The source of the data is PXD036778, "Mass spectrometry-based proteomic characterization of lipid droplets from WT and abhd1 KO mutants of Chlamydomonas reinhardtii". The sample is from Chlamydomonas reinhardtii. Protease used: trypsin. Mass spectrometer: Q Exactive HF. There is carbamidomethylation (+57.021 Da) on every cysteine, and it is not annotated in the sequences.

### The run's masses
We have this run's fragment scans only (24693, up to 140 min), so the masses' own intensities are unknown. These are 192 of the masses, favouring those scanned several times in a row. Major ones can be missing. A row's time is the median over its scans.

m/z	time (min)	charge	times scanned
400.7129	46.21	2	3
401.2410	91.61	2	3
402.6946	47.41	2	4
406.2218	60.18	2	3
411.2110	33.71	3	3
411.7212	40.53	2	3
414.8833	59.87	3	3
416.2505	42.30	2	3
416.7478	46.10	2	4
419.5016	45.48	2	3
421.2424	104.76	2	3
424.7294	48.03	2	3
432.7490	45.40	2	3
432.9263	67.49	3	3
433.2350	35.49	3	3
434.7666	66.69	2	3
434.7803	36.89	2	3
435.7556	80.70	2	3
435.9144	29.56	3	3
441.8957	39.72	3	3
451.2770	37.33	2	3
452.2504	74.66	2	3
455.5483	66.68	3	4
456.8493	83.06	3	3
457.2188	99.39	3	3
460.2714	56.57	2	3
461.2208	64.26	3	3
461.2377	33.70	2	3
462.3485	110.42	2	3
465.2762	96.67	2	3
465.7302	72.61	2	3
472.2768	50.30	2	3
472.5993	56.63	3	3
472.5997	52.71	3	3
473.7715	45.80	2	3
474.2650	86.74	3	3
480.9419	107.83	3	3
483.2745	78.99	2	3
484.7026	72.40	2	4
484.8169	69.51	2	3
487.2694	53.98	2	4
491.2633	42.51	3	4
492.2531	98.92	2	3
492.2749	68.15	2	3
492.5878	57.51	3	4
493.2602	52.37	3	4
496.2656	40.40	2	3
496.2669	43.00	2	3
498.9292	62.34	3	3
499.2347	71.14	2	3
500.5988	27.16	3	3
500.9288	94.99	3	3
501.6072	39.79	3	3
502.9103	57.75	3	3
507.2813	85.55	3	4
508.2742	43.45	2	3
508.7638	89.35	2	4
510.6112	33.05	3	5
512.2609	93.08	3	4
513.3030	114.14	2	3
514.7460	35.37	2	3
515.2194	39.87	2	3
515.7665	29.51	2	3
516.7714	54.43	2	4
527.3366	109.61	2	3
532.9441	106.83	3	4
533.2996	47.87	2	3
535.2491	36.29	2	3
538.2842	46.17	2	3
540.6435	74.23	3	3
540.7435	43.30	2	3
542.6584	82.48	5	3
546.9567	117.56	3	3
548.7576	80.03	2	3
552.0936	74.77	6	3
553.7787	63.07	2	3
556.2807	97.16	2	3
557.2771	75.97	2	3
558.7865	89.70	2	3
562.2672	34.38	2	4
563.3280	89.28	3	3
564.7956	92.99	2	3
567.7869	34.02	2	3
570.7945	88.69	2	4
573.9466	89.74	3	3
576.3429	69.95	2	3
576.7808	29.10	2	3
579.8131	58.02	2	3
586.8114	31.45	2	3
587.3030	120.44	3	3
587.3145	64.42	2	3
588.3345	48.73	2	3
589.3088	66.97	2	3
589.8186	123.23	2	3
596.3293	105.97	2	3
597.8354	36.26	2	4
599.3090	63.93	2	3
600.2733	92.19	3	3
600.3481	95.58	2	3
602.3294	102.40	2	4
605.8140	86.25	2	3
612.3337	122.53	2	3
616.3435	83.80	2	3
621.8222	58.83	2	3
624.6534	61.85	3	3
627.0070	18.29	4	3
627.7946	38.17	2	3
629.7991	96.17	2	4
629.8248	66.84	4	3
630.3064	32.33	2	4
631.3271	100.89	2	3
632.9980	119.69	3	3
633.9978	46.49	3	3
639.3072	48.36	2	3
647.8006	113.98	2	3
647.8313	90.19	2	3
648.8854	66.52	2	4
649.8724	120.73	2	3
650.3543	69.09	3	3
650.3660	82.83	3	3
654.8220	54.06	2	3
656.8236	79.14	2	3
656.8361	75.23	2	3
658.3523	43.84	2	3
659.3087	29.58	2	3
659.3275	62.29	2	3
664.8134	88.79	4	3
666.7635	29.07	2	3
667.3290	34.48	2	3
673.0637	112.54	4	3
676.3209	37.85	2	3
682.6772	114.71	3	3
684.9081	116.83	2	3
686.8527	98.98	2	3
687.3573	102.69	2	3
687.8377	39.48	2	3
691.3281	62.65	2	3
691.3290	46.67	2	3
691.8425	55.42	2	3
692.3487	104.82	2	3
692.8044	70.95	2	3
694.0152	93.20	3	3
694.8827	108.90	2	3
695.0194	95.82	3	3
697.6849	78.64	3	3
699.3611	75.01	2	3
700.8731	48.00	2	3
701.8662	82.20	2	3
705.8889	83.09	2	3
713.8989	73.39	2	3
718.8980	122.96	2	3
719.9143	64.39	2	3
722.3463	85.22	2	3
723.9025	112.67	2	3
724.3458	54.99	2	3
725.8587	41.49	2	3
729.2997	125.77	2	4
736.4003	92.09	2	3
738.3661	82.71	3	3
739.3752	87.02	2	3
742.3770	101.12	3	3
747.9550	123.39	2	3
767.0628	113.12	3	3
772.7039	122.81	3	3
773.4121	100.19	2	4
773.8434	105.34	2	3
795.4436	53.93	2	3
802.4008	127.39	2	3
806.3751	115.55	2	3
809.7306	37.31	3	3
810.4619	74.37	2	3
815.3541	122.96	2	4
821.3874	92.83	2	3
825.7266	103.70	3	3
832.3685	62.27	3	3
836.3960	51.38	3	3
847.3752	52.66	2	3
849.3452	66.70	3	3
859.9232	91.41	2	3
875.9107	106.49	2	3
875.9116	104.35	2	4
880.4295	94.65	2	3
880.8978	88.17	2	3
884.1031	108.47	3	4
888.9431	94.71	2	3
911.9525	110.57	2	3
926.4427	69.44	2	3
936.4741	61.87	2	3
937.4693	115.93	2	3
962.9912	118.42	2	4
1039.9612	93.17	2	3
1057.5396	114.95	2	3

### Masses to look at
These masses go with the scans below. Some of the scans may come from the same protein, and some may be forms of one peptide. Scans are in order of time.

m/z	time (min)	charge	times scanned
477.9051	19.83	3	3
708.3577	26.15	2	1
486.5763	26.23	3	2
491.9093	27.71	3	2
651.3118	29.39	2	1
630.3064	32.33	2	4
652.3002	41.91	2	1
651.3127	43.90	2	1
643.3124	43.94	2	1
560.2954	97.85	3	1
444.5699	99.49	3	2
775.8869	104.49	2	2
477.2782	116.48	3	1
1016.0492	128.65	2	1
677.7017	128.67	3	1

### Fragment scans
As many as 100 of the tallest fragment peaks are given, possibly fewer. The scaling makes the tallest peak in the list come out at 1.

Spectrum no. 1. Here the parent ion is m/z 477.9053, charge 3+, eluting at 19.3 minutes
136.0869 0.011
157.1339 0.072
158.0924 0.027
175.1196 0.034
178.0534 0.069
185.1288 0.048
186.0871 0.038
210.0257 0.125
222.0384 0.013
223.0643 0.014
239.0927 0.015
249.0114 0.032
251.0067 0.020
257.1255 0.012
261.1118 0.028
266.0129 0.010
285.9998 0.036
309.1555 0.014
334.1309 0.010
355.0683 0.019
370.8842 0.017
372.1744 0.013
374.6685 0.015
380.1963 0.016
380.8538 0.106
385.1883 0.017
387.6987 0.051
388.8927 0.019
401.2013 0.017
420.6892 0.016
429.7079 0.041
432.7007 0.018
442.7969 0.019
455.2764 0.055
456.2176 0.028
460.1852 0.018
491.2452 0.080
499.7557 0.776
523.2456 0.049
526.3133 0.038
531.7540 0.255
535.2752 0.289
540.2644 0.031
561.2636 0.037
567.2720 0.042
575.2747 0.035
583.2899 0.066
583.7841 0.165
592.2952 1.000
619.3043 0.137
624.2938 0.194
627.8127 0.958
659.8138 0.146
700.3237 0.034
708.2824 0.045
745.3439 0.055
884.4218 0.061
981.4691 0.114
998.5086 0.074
Identified fragments:
m/z 175.1196: y1
m/z 432.7007: y6++
m/z 531.7540: y8++
m/z 567.2720: y9++
m/z 624.2938: y10++
m/z 659.8138: y11++
m/z 185.1288: b2
m/z 158.0924: y1-NH3
m/z 998.5086: y8-CH4SO
m/z 499.7557: y8-CH4SO++
m/z 523.2456: y8-NH3++
m/z 535.2752: y9-CH4SO++
m/z 592.2952: y10-CH4SO++
m/z 627.8127: y11-CH4SO++
m/z 157.1339: a2
Sequence: LANAPTM(+15.99)EEQRR - 99%
Protein: Betaine lipid synthase (BTA1, Q6DN05)

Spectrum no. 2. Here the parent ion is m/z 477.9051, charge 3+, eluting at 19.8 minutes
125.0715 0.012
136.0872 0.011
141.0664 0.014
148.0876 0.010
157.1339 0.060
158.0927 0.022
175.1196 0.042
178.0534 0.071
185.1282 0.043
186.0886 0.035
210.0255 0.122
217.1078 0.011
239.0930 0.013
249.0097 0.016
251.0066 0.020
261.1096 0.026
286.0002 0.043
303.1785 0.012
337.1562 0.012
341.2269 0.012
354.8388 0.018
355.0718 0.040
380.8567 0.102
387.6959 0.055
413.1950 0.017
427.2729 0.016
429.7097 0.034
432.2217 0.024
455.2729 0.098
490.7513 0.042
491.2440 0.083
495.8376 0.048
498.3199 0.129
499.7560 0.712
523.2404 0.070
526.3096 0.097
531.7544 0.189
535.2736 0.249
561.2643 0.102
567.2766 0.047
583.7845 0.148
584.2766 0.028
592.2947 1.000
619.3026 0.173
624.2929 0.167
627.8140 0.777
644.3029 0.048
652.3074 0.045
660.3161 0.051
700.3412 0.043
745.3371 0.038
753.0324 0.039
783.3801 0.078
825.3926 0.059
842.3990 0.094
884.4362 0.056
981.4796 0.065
Identified fragments:
m/z 175.1196: y1
m/z 531.7544: y8++
m/z 567.2766: y9++
m/z 624.2929: y10++
m/z 185.1282: b2
m/z 158.0927: y1-NH3
m/z 700.3412: y5-NH3
m/z 499.7560: y8-CH4SO++
m/z 523.2404: y8-NH3++
m/z 535.2736: y9-CH4SO++
m/z 592.2947: y10-CH4SO++
m/z 157.1339: a2
Sequence: LANAPTM(+15.99)EEQRR - 40%; alternatively RLANAPTM(+15.99)EEQR - 30%
The evidence is split between these peptides.
Protein: Betaine lipid synthase (BTA1, Q6DN05), if the peptide is right

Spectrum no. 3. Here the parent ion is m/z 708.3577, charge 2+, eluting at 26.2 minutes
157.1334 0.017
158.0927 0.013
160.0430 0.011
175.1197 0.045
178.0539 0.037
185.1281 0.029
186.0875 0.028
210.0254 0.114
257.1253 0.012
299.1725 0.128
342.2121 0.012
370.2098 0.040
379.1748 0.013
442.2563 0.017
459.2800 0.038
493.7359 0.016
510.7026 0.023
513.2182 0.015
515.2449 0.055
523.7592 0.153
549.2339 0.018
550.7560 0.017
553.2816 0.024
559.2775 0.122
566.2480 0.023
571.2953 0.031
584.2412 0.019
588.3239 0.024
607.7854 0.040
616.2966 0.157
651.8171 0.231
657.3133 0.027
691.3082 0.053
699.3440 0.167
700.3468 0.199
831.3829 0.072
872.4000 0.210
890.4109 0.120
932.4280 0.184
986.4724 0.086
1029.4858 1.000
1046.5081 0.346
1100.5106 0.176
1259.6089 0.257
Against scan 1, the neutral mass is about 15.99 Da lighter. The peaks in common include scan 1's b2 and y1. Moved by the same mass, divided by the ion's charge: scan 1's y8++ to 523.7592, y9++ to 559.2775, y10++ to 616.2966, y11++ to 651.8171.
Identified fragments:
m/z 175.1197: y1
m/z 459.2800: y3
m/z 588.3239: y4
m/z 1046.5081: y8
m/z 523.7592: y8++
m/z 559.2775: y9++
m/z 616.2966: y10++
m/z 651.8171: y11++
m/z 185.1281: b2
m/z 299.1725: b3
m/z 370.2098: b4
m/z 158.0927: y1-NH3
m/z 442.2563: y3-NH3
m/z 571.2953: y4-NH3
m/z 700.3468: y5-NH3
m/z 831.3829: y6-NH3
m/z 932.4280: y7-NH3
m/z 1029.4858: y8-NH3
m/z 515.2449: y8-NH3++
m/z 1100.5106: y9-NH3
m/z 607.7854: y10-NH3++
m/z 157.1334: a2
m/z 342.2121: a4
m/z 186.0875: internal AN
m/z 257.1253: internal ANA
Sequence: LANAPTMEEQRR - 99%
Protein: Betaine lipid synthase (BTA1, Q6DN05)

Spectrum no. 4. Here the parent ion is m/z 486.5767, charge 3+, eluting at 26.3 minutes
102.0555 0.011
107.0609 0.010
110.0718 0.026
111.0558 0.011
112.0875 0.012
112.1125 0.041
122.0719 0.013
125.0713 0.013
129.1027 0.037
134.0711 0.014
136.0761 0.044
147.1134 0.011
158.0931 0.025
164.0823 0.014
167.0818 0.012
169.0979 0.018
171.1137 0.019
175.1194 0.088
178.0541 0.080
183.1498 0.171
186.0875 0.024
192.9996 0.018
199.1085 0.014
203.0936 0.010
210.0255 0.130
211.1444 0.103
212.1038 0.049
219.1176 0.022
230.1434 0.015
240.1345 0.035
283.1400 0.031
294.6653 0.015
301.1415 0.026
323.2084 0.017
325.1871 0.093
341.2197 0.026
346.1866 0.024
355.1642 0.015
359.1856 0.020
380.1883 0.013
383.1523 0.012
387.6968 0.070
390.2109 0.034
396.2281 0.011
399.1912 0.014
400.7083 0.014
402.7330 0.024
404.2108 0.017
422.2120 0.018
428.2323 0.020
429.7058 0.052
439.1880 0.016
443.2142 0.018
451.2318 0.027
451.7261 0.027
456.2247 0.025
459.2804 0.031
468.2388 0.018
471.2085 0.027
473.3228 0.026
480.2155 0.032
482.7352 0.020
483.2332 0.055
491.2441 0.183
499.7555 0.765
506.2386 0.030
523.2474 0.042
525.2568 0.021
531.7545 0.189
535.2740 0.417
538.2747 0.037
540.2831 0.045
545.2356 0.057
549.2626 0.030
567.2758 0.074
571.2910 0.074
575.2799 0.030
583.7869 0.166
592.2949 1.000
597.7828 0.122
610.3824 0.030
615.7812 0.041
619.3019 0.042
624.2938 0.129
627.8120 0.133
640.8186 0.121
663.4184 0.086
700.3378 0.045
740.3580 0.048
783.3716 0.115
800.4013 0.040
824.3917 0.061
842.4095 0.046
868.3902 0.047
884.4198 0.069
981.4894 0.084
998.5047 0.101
Compared with scan 1, this peptide measures about 26.01 Da heavier. Recurring here: scan 1's y1, y8++, y9++ and y10++. Shifted by that mass: that scan's b2 to 211.1444.
Identified fragments:
m/z 175.1194: y1
m/z 459.2804: y3
m/z 230.1434: y3++
m/z 294.6653: y4++
m/z 359.1856: y5++
m/z 483.2332: y7++
m/z 531.7545: y8++
m/z 567.2758: y9++
m/z 624.2938: y10++
m/z 211.1444: b2
m/z 325.1871: b3
m/z 396.2281: b4
m/z 158.0931: y1-NH3
m/z 571.2910: y4-NH3
m/z 700.3378: y5-NH3
m/z 800.4013: y6-CH4SO
m/z 451.2318: y7-CH4SO++
m/z 998.5047: y8-CH4SO
m/z 499.7555: y8-CH4SO++
m/z 523.2474: y8-NH3++
m/z 535.2740: y9-CH4SO++
m/z 592.2949: y10-CH4SO++
m/z 615.7812: y10-NH3++
m/z 112.1125: a1
m/z 183.1498: a2
m/z 102.0555: imm. E
m/z 112.0875: imm. R-NH3
Sequence: (+26.02)-LANAPTM(+15.99)EEQRR - 85%
Protein: Betaine lipid synthase (BTA1, Q6DN05)

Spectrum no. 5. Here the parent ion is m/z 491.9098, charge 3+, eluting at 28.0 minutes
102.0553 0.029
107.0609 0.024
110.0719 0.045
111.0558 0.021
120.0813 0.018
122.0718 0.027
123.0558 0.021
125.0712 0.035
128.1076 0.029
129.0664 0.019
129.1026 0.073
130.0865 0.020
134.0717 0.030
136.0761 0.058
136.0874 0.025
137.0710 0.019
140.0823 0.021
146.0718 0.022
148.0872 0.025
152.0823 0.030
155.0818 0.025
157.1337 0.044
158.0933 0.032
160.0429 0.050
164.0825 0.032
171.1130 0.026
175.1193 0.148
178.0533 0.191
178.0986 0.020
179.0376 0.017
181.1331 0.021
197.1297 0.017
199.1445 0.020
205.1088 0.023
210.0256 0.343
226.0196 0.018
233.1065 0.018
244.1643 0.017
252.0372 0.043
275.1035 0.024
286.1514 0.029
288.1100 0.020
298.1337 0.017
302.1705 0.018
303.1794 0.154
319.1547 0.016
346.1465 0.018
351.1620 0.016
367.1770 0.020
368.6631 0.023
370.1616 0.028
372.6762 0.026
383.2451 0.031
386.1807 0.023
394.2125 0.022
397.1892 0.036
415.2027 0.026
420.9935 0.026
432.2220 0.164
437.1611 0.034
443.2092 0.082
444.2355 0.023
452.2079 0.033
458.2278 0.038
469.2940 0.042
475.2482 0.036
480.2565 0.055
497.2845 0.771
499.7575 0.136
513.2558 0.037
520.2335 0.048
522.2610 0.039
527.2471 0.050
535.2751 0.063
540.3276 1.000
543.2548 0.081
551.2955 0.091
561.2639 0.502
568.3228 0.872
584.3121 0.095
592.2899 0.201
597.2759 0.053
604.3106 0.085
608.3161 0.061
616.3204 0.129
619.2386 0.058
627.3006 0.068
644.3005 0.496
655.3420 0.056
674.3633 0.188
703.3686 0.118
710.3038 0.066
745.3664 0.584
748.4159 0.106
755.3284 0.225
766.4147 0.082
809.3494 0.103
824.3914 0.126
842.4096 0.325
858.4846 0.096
Identified fragments:
m/z 175.1193: y1
m/z 303.1794: y2
m/z 432.2220: y3
m/z 561.2639: y4
m/z 809.3494: y6
m/z 383.2451: b3
m/z 497.2845: b4
m/z 568.3228: b5
m/z 766.4147: b7
m/z 158.0933: y1-NH3
m/z 286.1514: y2-NH3
m/z 543.2548: y4-H2O
m/z 644.3005: y5-CH4SO
m/z 842.4096: y7-CH4SO
m/z 480.2565: b4-NH3
m/z 551.2955: b5-NH3
m/z 748.4159: b7-H2O
m/z 540.3276: a5
m/z 346.1465: internal PTM(+15.99)
m/z 102.0553: imm. E
Sequence: (+42.01)-RLANAPTM(+15.99)EEQR - 70%
Protein: Betaine lipid synthase (BTA1, Q6DN05), if the peptide is right

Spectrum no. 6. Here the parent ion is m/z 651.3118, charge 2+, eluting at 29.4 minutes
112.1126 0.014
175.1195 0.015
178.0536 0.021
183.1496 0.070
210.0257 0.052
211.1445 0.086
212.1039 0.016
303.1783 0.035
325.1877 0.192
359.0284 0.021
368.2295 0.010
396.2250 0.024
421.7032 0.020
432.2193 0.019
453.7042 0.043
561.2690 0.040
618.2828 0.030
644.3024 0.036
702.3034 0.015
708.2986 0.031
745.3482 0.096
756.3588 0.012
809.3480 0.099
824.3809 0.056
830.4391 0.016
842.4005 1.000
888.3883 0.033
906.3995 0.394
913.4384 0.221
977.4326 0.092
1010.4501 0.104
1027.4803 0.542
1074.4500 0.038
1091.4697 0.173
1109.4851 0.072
Against scan 4, the neutral mass is about 156.10 Da lighter. Shared peaks include scan 4's b2, b3, b4 and y1. Moved by the same mass, divided by the ion's charge: scan 4's y3 to 303.1783 (y2 here), y8++ to 453.7042 (y7++ here).
Identified fragments:
m/z 175.1195: y1
m/z 303.1783: y2
m/z 432.2193: y3
m/z 561.2690: y4
m/z 708.2986: y5
m/z 809.3480: y6
m/z 906.3995: y7
m/z 453.7042: y7++
m/z 977.4326: y8
m/z 211.1445: b2
m/z 325.1877: b3
m/z 396.2250: b4
m/z 644.3024: y5-CH4SO
m/z 745.3482: y6-CH4SO
m/z 842.4005: y7-CH4SO
m/z 888.3883: y7-H2O
m/z 421.7032: y7-CH4SO++
m/z 913.4384: y8-CH4SO
m/z 1027.4803: y9-CH4SO
m/z 1074.4500: y9-NH3
m/z 1109.4851: b10-H2O
m/z 112.1126: a1
m/z 183.1496: a2
m/z 368.2295: a4
Sequence: (+26.02)-LANAPTM(+15.99)EEQR - 85%
Protein: Betaine lipid synthase (BTA1, Q6DN05)

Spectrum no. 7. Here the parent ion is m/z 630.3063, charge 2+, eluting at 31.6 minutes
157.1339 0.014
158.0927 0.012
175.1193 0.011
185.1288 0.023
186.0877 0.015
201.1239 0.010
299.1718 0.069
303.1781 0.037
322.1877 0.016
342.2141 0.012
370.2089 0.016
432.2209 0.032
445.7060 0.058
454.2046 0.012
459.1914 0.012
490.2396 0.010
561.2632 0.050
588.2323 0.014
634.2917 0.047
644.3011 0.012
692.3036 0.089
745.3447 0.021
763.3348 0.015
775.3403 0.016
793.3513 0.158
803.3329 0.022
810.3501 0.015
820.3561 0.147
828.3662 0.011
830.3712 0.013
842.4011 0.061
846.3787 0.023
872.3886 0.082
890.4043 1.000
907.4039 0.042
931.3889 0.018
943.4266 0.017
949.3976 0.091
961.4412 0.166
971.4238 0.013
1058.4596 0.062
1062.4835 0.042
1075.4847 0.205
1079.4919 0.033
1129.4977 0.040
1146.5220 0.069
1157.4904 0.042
Against scan 3, the neutral mass is about 156.10 Da lighter. Shared peaks include that scan's b2, b3, b4 and y1. Moved by the same mass, divided by the ion's charge: that scan's y3 to 303.1781 (y2 here), y4 to 432.2209 (y3 here), y8 to 890.4043 (y7 here), y8++ to 445.7060 (y7++ here).
Identified fragments:
m/z 175.1193: y1
m/z 303.1781: y2
m/z 432.2209: y3
m/z 561.2632: y4
m/z 692.3036: y5
m/z 793.3513: y6
m/z 890.4043: y7
m/z 445.7060: y7++
m/z 961.4412: y8
m/z 1075.4847: y9
m/z 1146.5220: y10
m/z 185.1288: b2
m/z 299.1718: b3
m/z 370.2089: b4
m/z 158.0927: y1-NH3
m/z 775.3403: y6-H2O
m/z 872.3886: y7-H2O
m/z 943.4266: y8-H2O
m/z 1058.4596: y9-NH3
m/z 1129.4977: y10-NH3
m/z 157.1339: a2
m/z 342.2141: a4
m/z 186.0877: internal AN
m/z 459.1914: internal PTME
m/z 588.2323: internal PTMEE
Sequence: LANAPTMEEQR - 99%
Protein: Betaine lipid synthase (BTA1, Q6DN05)

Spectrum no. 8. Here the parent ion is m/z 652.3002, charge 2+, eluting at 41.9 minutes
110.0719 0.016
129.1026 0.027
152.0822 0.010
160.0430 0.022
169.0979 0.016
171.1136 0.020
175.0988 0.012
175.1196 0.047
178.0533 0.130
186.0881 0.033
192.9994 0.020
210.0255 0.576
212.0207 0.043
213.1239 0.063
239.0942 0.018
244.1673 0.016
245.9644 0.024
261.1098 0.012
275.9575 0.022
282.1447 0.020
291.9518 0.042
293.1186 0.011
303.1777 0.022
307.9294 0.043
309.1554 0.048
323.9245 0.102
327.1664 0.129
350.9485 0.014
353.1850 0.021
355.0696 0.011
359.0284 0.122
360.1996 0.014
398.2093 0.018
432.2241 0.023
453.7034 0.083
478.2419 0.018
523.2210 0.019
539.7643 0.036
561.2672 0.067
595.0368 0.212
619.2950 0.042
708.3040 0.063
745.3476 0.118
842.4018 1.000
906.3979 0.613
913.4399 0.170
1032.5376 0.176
Compared with scan 6, the neutral mass is about 1.98 Da heavier. Shared peaks include that scan's y1, y2, y3, y4, y5, y7 and y7++. Shifted by that mass: scan 6's b2 to 213.1239, b3 to 327.1664, b4 to 398.2093.
Identified fragments:
m/z 175.1196: y1
m/z 303.1777: y2
m/z 432.2241: y3
m/z 561.2672: y4
m/z 708.3040: y5
m/z 906.3979: y7
m/z 453.7034: y7++
m/z 213.1239: b2
m/z 327.1664: b3
m/z 398.2093: b4
m/z 745.3476: y6-CH4SO
m/z 842.4018: y7-CH4SO
m/z 913.4399: y8-CH4SO
m/z 309.1554: b3-H2O
Sequence: (+27.99)-LANAPTM(+15.99)EEQR - 85%
Protein: Betaine lipid synthase (BTA1, Q6DN05)

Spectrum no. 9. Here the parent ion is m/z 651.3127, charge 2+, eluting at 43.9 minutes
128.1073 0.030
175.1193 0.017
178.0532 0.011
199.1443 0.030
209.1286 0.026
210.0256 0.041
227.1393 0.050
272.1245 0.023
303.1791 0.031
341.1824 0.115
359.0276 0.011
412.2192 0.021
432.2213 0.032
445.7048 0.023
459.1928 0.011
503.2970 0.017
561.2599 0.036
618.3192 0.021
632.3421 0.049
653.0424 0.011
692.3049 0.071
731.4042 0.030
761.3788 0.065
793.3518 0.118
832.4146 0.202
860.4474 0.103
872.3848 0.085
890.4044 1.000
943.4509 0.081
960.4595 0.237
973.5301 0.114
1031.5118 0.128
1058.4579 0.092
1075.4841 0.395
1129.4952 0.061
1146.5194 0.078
Relative to scan 7, this peptide measures about 42.01 Da heavier. Shared peaks include that scan's y3, y4, y5, y6, y7, y7++, y9 and y10. Shifted by that mass: scan 7's b2 to 227.1393, b3 to 341.1824, b4 to 412.2192.
Identified fragments:
m/z 175.1193: y1
m/z 303.1791: y2
m/z 432.2213: y3
m/z 561.2599: y4
m/z 692.3049: y5
m/z 793.3518: y6
m/z 890.4044: y7
m/z 445.7048: y7++
m/z 1075.4841: y9
m/z 1146.5194: y10
m/z 227.1393: b2
m/z 341.1824: b3
m/z 412.2192: b4
m/z 1058.4579: y9-NH3
m/z 1129.4952: y10-NH3
m/z 209.1286: b2-H2O
m/z 128.1073: a1
m/z 199.1443: a2
m/z 459.1928: internal PTME
Sequence: (+42.01)-LANAPTMEEQR - 70%
Protein: Betaine lipid synthase (BTA1, Q6DN05), if the peptide is right

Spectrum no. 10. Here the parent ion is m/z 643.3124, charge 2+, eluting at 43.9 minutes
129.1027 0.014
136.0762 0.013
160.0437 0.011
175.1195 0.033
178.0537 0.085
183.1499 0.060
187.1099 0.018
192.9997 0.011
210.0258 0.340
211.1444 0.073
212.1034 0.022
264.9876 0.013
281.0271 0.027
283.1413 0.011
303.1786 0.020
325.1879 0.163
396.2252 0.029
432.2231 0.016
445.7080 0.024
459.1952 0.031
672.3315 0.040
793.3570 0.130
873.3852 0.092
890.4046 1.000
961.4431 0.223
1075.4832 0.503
Compared with scan 6, this peptide measures about 16.00 Da lighter. Shared peaks include scan 6's b2, b3, b4, y1, y2 and y3. Shifted by that mass, divided by the ion's charge: scan 6's y6 to 793.3570, y7 to 890.4046, y7++ to 445.7080, y8 to 961.4431.
Identified fragments:
m/z 175.1195: y1
m/z 303.1786: y2
m/z 432.2231: y3
m/z 793.3570: y6
m/z 890.4046: y7
m/z 445.7080: y7++
m/z 961.4431: y8
m/z 1075.4832: y9
m/z 211.1444: b2
m/z 325.1879: b3
m/z 396.2252: b4
m/z 873.3852: y7-NH3
m/z 183.1499: a2
m/z 283.1413: internal NAP
m/z 459.1952: internal PTME
Sequence: (+26.02)-LANAPTMEEQR - 80%
Protein: Betaine lipid synthase (BTA1, Q6DN05), if the peptide is right

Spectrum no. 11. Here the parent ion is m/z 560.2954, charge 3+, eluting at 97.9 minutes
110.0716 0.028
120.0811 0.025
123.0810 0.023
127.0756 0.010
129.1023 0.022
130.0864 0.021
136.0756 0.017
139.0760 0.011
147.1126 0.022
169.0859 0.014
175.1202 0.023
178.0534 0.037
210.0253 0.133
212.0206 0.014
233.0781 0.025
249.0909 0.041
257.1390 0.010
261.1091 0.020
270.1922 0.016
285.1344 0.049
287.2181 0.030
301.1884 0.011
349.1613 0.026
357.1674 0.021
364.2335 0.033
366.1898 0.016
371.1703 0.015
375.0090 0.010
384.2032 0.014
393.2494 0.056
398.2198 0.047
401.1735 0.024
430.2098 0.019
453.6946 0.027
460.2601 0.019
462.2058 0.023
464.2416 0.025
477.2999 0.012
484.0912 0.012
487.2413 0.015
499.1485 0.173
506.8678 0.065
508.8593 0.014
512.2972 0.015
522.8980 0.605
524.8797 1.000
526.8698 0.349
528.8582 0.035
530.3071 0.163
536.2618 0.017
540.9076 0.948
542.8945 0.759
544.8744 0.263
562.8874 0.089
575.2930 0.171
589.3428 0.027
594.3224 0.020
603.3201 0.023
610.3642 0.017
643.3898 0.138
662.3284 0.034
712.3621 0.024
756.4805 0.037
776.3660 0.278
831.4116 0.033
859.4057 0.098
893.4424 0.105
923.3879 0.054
Identified fragments:
m/z 147.1126: y1
m/z 393.2494: y3
m/z 530.3071: y4
m/z 643.3898: y5
m/z 756.4805: y6
m/z 270.1922: b2
m/z 460.2601: b3
m/z 575.2930: b4
m/z 662.3284: b5
m/z 776.3660: b6
m/z 462.2058: b7++
m/z 129.1023: y1-H2O
m/z 130.0864: y1-NH3
m/z 512.2972: y4-H2O
m/z 859.4057: b7-CH4SO
m/z 453.6946: b7-NH3++
m/z 110.0716: imm. H
m/z 120.0811: imm. F
Sequence: RLW(+3.99)DSNM(+15.99)LIHFVK - 90%
Protein: Betaine lipid synthase (BTA1, Q6DN05)

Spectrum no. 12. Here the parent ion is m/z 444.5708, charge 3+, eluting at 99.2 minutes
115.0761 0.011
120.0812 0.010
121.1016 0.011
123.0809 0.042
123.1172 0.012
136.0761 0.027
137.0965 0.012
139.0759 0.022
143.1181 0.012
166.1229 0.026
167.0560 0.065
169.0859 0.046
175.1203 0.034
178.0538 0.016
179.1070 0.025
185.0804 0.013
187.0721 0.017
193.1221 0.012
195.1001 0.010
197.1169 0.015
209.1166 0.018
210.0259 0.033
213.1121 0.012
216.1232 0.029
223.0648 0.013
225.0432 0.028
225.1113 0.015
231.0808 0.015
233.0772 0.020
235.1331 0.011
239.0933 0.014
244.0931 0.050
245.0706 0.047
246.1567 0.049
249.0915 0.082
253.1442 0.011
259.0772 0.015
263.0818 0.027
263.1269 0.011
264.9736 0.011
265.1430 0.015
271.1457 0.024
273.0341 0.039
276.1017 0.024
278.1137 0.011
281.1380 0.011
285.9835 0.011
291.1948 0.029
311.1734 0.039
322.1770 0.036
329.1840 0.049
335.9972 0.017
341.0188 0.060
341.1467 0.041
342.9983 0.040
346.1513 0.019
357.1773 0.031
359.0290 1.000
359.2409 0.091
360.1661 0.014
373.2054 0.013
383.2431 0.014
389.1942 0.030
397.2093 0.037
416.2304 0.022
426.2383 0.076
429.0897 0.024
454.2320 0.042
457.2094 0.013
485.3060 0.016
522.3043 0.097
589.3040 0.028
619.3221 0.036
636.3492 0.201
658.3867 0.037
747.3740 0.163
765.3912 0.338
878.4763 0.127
Identified fragments:
m/z 175.1203: y1
m/z 246.1567: y2
m/z 359.2409: y3
m/z 522.3043: y4
m/z 636.3492: y5
m/z 765.3912: y6
m/z 878.4763: y7
m/z 187.0721: b2
m/z 244.0931: b3
m/z 357.1773: b4
m/z 454.2320: b5
m/z 253.1442: y4-NH3++
m/z 619.3221: y5-NH3
m/z 747.3740: y6-H2O
m/z 329.1840: a4
m/z 426.2383: a5
m/z 136.0761: imm. Y
Sequence: ADGIPIENYIAR - 99%
Protein: Betaine lipid synthase (BTA1, Q6DN05)

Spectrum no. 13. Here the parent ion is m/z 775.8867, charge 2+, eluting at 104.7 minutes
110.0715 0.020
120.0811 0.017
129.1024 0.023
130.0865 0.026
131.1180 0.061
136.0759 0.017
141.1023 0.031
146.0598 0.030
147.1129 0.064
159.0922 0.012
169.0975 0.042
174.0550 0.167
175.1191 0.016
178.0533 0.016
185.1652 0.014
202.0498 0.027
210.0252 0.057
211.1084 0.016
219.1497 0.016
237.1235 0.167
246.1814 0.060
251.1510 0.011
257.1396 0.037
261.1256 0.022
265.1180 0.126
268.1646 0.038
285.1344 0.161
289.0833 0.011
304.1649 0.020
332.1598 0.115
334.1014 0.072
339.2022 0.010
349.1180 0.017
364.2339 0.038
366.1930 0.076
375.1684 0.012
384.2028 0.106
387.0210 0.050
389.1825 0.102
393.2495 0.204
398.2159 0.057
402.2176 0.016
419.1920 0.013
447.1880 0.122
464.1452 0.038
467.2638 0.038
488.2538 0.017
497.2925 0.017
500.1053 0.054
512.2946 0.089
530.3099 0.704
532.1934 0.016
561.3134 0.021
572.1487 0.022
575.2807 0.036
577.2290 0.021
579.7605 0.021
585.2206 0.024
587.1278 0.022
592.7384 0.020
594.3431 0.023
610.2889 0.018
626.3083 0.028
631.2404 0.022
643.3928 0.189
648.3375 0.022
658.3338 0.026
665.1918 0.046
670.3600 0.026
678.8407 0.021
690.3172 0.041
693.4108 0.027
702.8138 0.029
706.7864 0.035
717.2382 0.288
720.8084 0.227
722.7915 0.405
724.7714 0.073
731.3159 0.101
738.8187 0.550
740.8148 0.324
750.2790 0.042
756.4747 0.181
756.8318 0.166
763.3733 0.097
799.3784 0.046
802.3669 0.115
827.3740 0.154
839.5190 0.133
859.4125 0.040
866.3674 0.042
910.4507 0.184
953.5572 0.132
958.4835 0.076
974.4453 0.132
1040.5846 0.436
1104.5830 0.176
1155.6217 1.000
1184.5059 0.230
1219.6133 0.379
Against scan 11, this peptide measures about 128.11 Da lighter. Shared peaks include that scan's y1, y3, y4, y5 and y6. Moved by the same mass: scan 11's b3 to 332.1598 (b2 here), b4 to 447.1880 (b3 here).
Identified fragments:
m/z 147.1129: y1
m/z 246.1814: y2
m/z 393.2495: y3
m/z 530.3099: y4
m/z 643.3928: y5
m/z 756.4747: y6
m/z 1104.5830: y9
m/z 1219.6133: y10
m/z 332.1598: b2
m/z 447.1880: b3
m/z 579.7605: b9++
m/z 129.1024: y1-H2O
m/z 130.0865: y1-NH3
m/z 512.2946: y4-H2O
m/z 839.5190: y7-CH4SO
m/z 953.5572: y8-CH4SO
m/z 1040.5846: y9-CH4SO
m/z 1155.6217: y10-CH4SO
m/z 631.2404: b5-NH3
m/z 304.1649: a2
m/z 419.1920: a3
m/z 349.1180: internal SNM(+15.99)
m/z 364.2339: internal LIH
m/z 375.1684: internal NM(+15.99)L
m/z 384.2028: internal HFV
m/z 398.2159: internal IHF
m/z 464.1452: internal DSNM(+15.99)
m/z 488.2538: internal NM(+15.99)LI
m/z 110.0715: imm. H
m/z 120.0811: imm. F
m/z 159.0922: imm. W
Sequence: LW(+31.99)DSNM(+15.99)LIHFVK - 90%
Protein: Betaine lipid synthase (BTA1, Q6DN05)

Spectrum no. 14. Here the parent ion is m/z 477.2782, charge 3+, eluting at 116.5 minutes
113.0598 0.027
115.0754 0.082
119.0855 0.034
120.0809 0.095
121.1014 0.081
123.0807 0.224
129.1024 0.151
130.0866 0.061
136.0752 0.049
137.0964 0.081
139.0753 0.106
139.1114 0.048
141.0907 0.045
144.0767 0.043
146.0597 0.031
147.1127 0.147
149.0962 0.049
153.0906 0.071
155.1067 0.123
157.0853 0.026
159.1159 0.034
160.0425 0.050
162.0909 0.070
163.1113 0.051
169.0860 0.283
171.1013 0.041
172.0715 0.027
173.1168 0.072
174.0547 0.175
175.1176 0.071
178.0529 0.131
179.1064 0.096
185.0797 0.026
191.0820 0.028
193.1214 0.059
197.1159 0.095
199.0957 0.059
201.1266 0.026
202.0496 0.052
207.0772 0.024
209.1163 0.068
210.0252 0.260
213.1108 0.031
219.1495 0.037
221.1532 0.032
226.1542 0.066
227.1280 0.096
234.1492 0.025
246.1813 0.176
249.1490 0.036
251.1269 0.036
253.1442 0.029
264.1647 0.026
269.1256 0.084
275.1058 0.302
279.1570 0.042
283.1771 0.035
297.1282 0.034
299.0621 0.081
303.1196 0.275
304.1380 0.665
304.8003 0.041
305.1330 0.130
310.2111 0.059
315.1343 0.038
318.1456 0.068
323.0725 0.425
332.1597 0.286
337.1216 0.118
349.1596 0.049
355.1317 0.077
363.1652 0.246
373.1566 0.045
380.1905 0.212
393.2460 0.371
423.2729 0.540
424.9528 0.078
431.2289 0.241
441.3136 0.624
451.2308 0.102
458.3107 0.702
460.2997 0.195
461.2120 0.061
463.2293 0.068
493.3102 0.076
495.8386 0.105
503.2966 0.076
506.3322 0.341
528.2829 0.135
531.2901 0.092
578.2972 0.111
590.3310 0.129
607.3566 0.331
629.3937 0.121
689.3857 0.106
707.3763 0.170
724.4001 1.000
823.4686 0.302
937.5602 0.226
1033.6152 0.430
Identified fragments:
m/z 147.1127: y1
m/z 246.1813: y2
m/z 393.2460: y3
m/z 506.3322: y4
m/z 724.4001: y5
m/z 823.4686: y6
m/z 1033.6152: y8
m/z 172.0715: b2
m/z 269.1256: b3
m/z 607.3566: b6
m/z 129.1024: y1-H2O
m/z 130.0866: y1-NH3
m/z 707.3763: y5-NH3
m/z 380.1905: b4-NH3
m/z 590.3310: b6-NH3
m/z 144.0767: a2
m/z 283.1771: internal GPK
m/z 310.2111: internal PLV
m/z 431.2289: internal LVW(+31.99)
m/z 528.2829: internal PLVW(+31.99)
m/z 578.2972: internal VW(+31.99)LF
m/z 120.0809: imm. F
Sequence: NGPKPLVW(+31.99)LFVK - 90%
Protein: Betaine lipid synthase (BTA1, Q6DN05)

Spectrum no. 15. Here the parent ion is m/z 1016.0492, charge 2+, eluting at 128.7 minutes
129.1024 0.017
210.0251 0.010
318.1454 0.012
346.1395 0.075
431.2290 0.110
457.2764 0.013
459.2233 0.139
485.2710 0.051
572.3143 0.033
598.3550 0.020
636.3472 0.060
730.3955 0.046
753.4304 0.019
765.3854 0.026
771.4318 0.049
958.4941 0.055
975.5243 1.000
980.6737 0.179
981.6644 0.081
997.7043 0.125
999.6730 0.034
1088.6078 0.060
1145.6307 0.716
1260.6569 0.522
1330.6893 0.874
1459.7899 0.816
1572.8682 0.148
Identified fragments:
m/z 636.3472: y5
m/z 765.3854: y6
m/z 975.5243: y8
m/z 1088.6078: y9
m/z 1145.6307: y10
m/z 1260.6569: y11
m/z 1459.7899: y13
m/z 730.3955: y13++
m/z 1572.8682: y14
m/z 346.1395: b3
m/z 459.2233: b4
m/z 771.4318: b7
m/z 958.4941: y8-NH3
m/z 753.4304: b7-H2O
m/z 318.1454: a3
m/z 431.2290: a4
Sequence: (-17.03)-QYALIKADGIPIENYIAR - 99%
Protein: Betaine lipid synthase (BTA1, Q6DN05)

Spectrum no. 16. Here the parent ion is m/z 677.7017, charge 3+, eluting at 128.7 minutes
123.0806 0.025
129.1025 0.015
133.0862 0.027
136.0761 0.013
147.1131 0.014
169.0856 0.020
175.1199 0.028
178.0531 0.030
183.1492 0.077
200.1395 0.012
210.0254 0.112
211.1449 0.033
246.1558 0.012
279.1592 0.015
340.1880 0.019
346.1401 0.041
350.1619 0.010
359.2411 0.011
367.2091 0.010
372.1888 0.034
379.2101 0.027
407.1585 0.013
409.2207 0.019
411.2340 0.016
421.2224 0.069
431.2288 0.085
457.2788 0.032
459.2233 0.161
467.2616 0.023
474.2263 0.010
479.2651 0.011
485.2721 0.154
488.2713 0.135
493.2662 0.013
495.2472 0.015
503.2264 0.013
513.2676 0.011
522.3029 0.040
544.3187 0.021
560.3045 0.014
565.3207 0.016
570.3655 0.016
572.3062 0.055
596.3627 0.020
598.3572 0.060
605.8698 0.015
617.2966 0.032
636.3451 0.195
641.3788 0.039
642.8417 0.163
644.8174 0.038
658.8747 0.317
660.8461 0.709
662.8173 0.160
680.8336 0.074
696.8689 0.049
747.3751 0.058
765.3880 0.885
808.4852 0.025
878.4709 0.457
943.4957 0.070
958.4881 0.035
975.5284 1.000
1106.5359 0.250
The same neutral mass as scan 15, at another charge and at about the same time. The peaks in common include that scan's b3, b4, y5, y6 and y8.
Identified fragments:
m/z 175.1199: y1
m/z 246.1558: y2
m/z 359.2411: y3
m/z 522.3029: y4
m/z 636.3451: y5
m/z 765.3880: y6
m/z 878.4709: y7
m/z 975.5284: y8
m/z 488.2713: y8++
m/z 346.1401: b3
m/z 459.2233: b4
m/z 572.3062: b5
m/z 943.4957: b9
m/z 747.3751: y6-H2O
m/z 431.2288: y7-NH3++
m/z 958.4881: y8-NH3
m/z 479.2651: y8-H2O++
m/z 183.1492: internal IP-CO
m/z 200.1395: internal KA
m/z 211.1449: internal IP
m/z 340.1880: internal PIE
m/z 372.1888: internal KADG
m/z 407.1585: internal ENY
m/z 617.2966: internal PIENY
m/z 136.0761: imm. Y
Sequence: (-17.03)-QYALIKADGIPIENYIAR - 99%
Protein: Betaine lipid synthase (BTA1, Q6DN05)

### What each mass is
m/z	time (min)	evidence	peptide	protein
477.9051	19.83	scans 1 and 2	LANAPTM(+15.99)EEQRR	BTA1
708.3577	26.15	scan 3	LANAPTMEEQRR	BTA1
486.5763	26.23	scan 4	(+26.02)-LANAPTM(+15.99)EEQRR	BTA1
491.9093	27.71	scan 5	(+42.01)-RLANAPTM(+15.99)EEQR (uncertain)	BTA1, if the peptide is right
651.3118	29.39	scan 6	(+26.02)-LANAPTM(+15.99)EEQR	BTA1
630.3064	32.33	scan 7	LANAPTMEEQR	BTA1
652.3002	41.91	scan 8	(+27.99)-LANAPTM(+15.99)EEQR	BTA1
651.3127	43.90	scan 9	(+42.01)-LANAPTMEEQR (uncertain)	BTA1, if the peptide is right
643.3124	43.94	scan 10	(+26.02)-LANAPTMEEQR (uncertain)	BTA1, if the peptide is right
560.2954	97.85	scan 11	RLW(+3.99)DSNM(+15.99)LIHFVK	BTA1
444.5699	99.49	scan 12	ADGIPIENYIAR	BTA1
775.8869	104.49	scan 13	LW(+31.99)DSNM(+15.99)LIHFVK	BTA1
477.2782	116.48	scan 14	NGPKPLVW(+31.99)LFVK	BTA1
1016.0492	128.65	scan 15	(-17.03)-QYALIKADGIPIENYIAR	BTA1
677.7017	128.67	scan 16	(-17.03)-QYALIKADGIPIENYIAR	BTA1

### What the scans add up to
- Scans 1, 3, 4, 6, 7, 8, 11, 12, 13, 14, 15 and 16: 7 peptides of Betaine lipid synthase (BTA1, Q6DN05). These scans cover residues 437-472 and 494-511 of its 666 residues. Scans 2, 5, 9 and 10 may belong here too.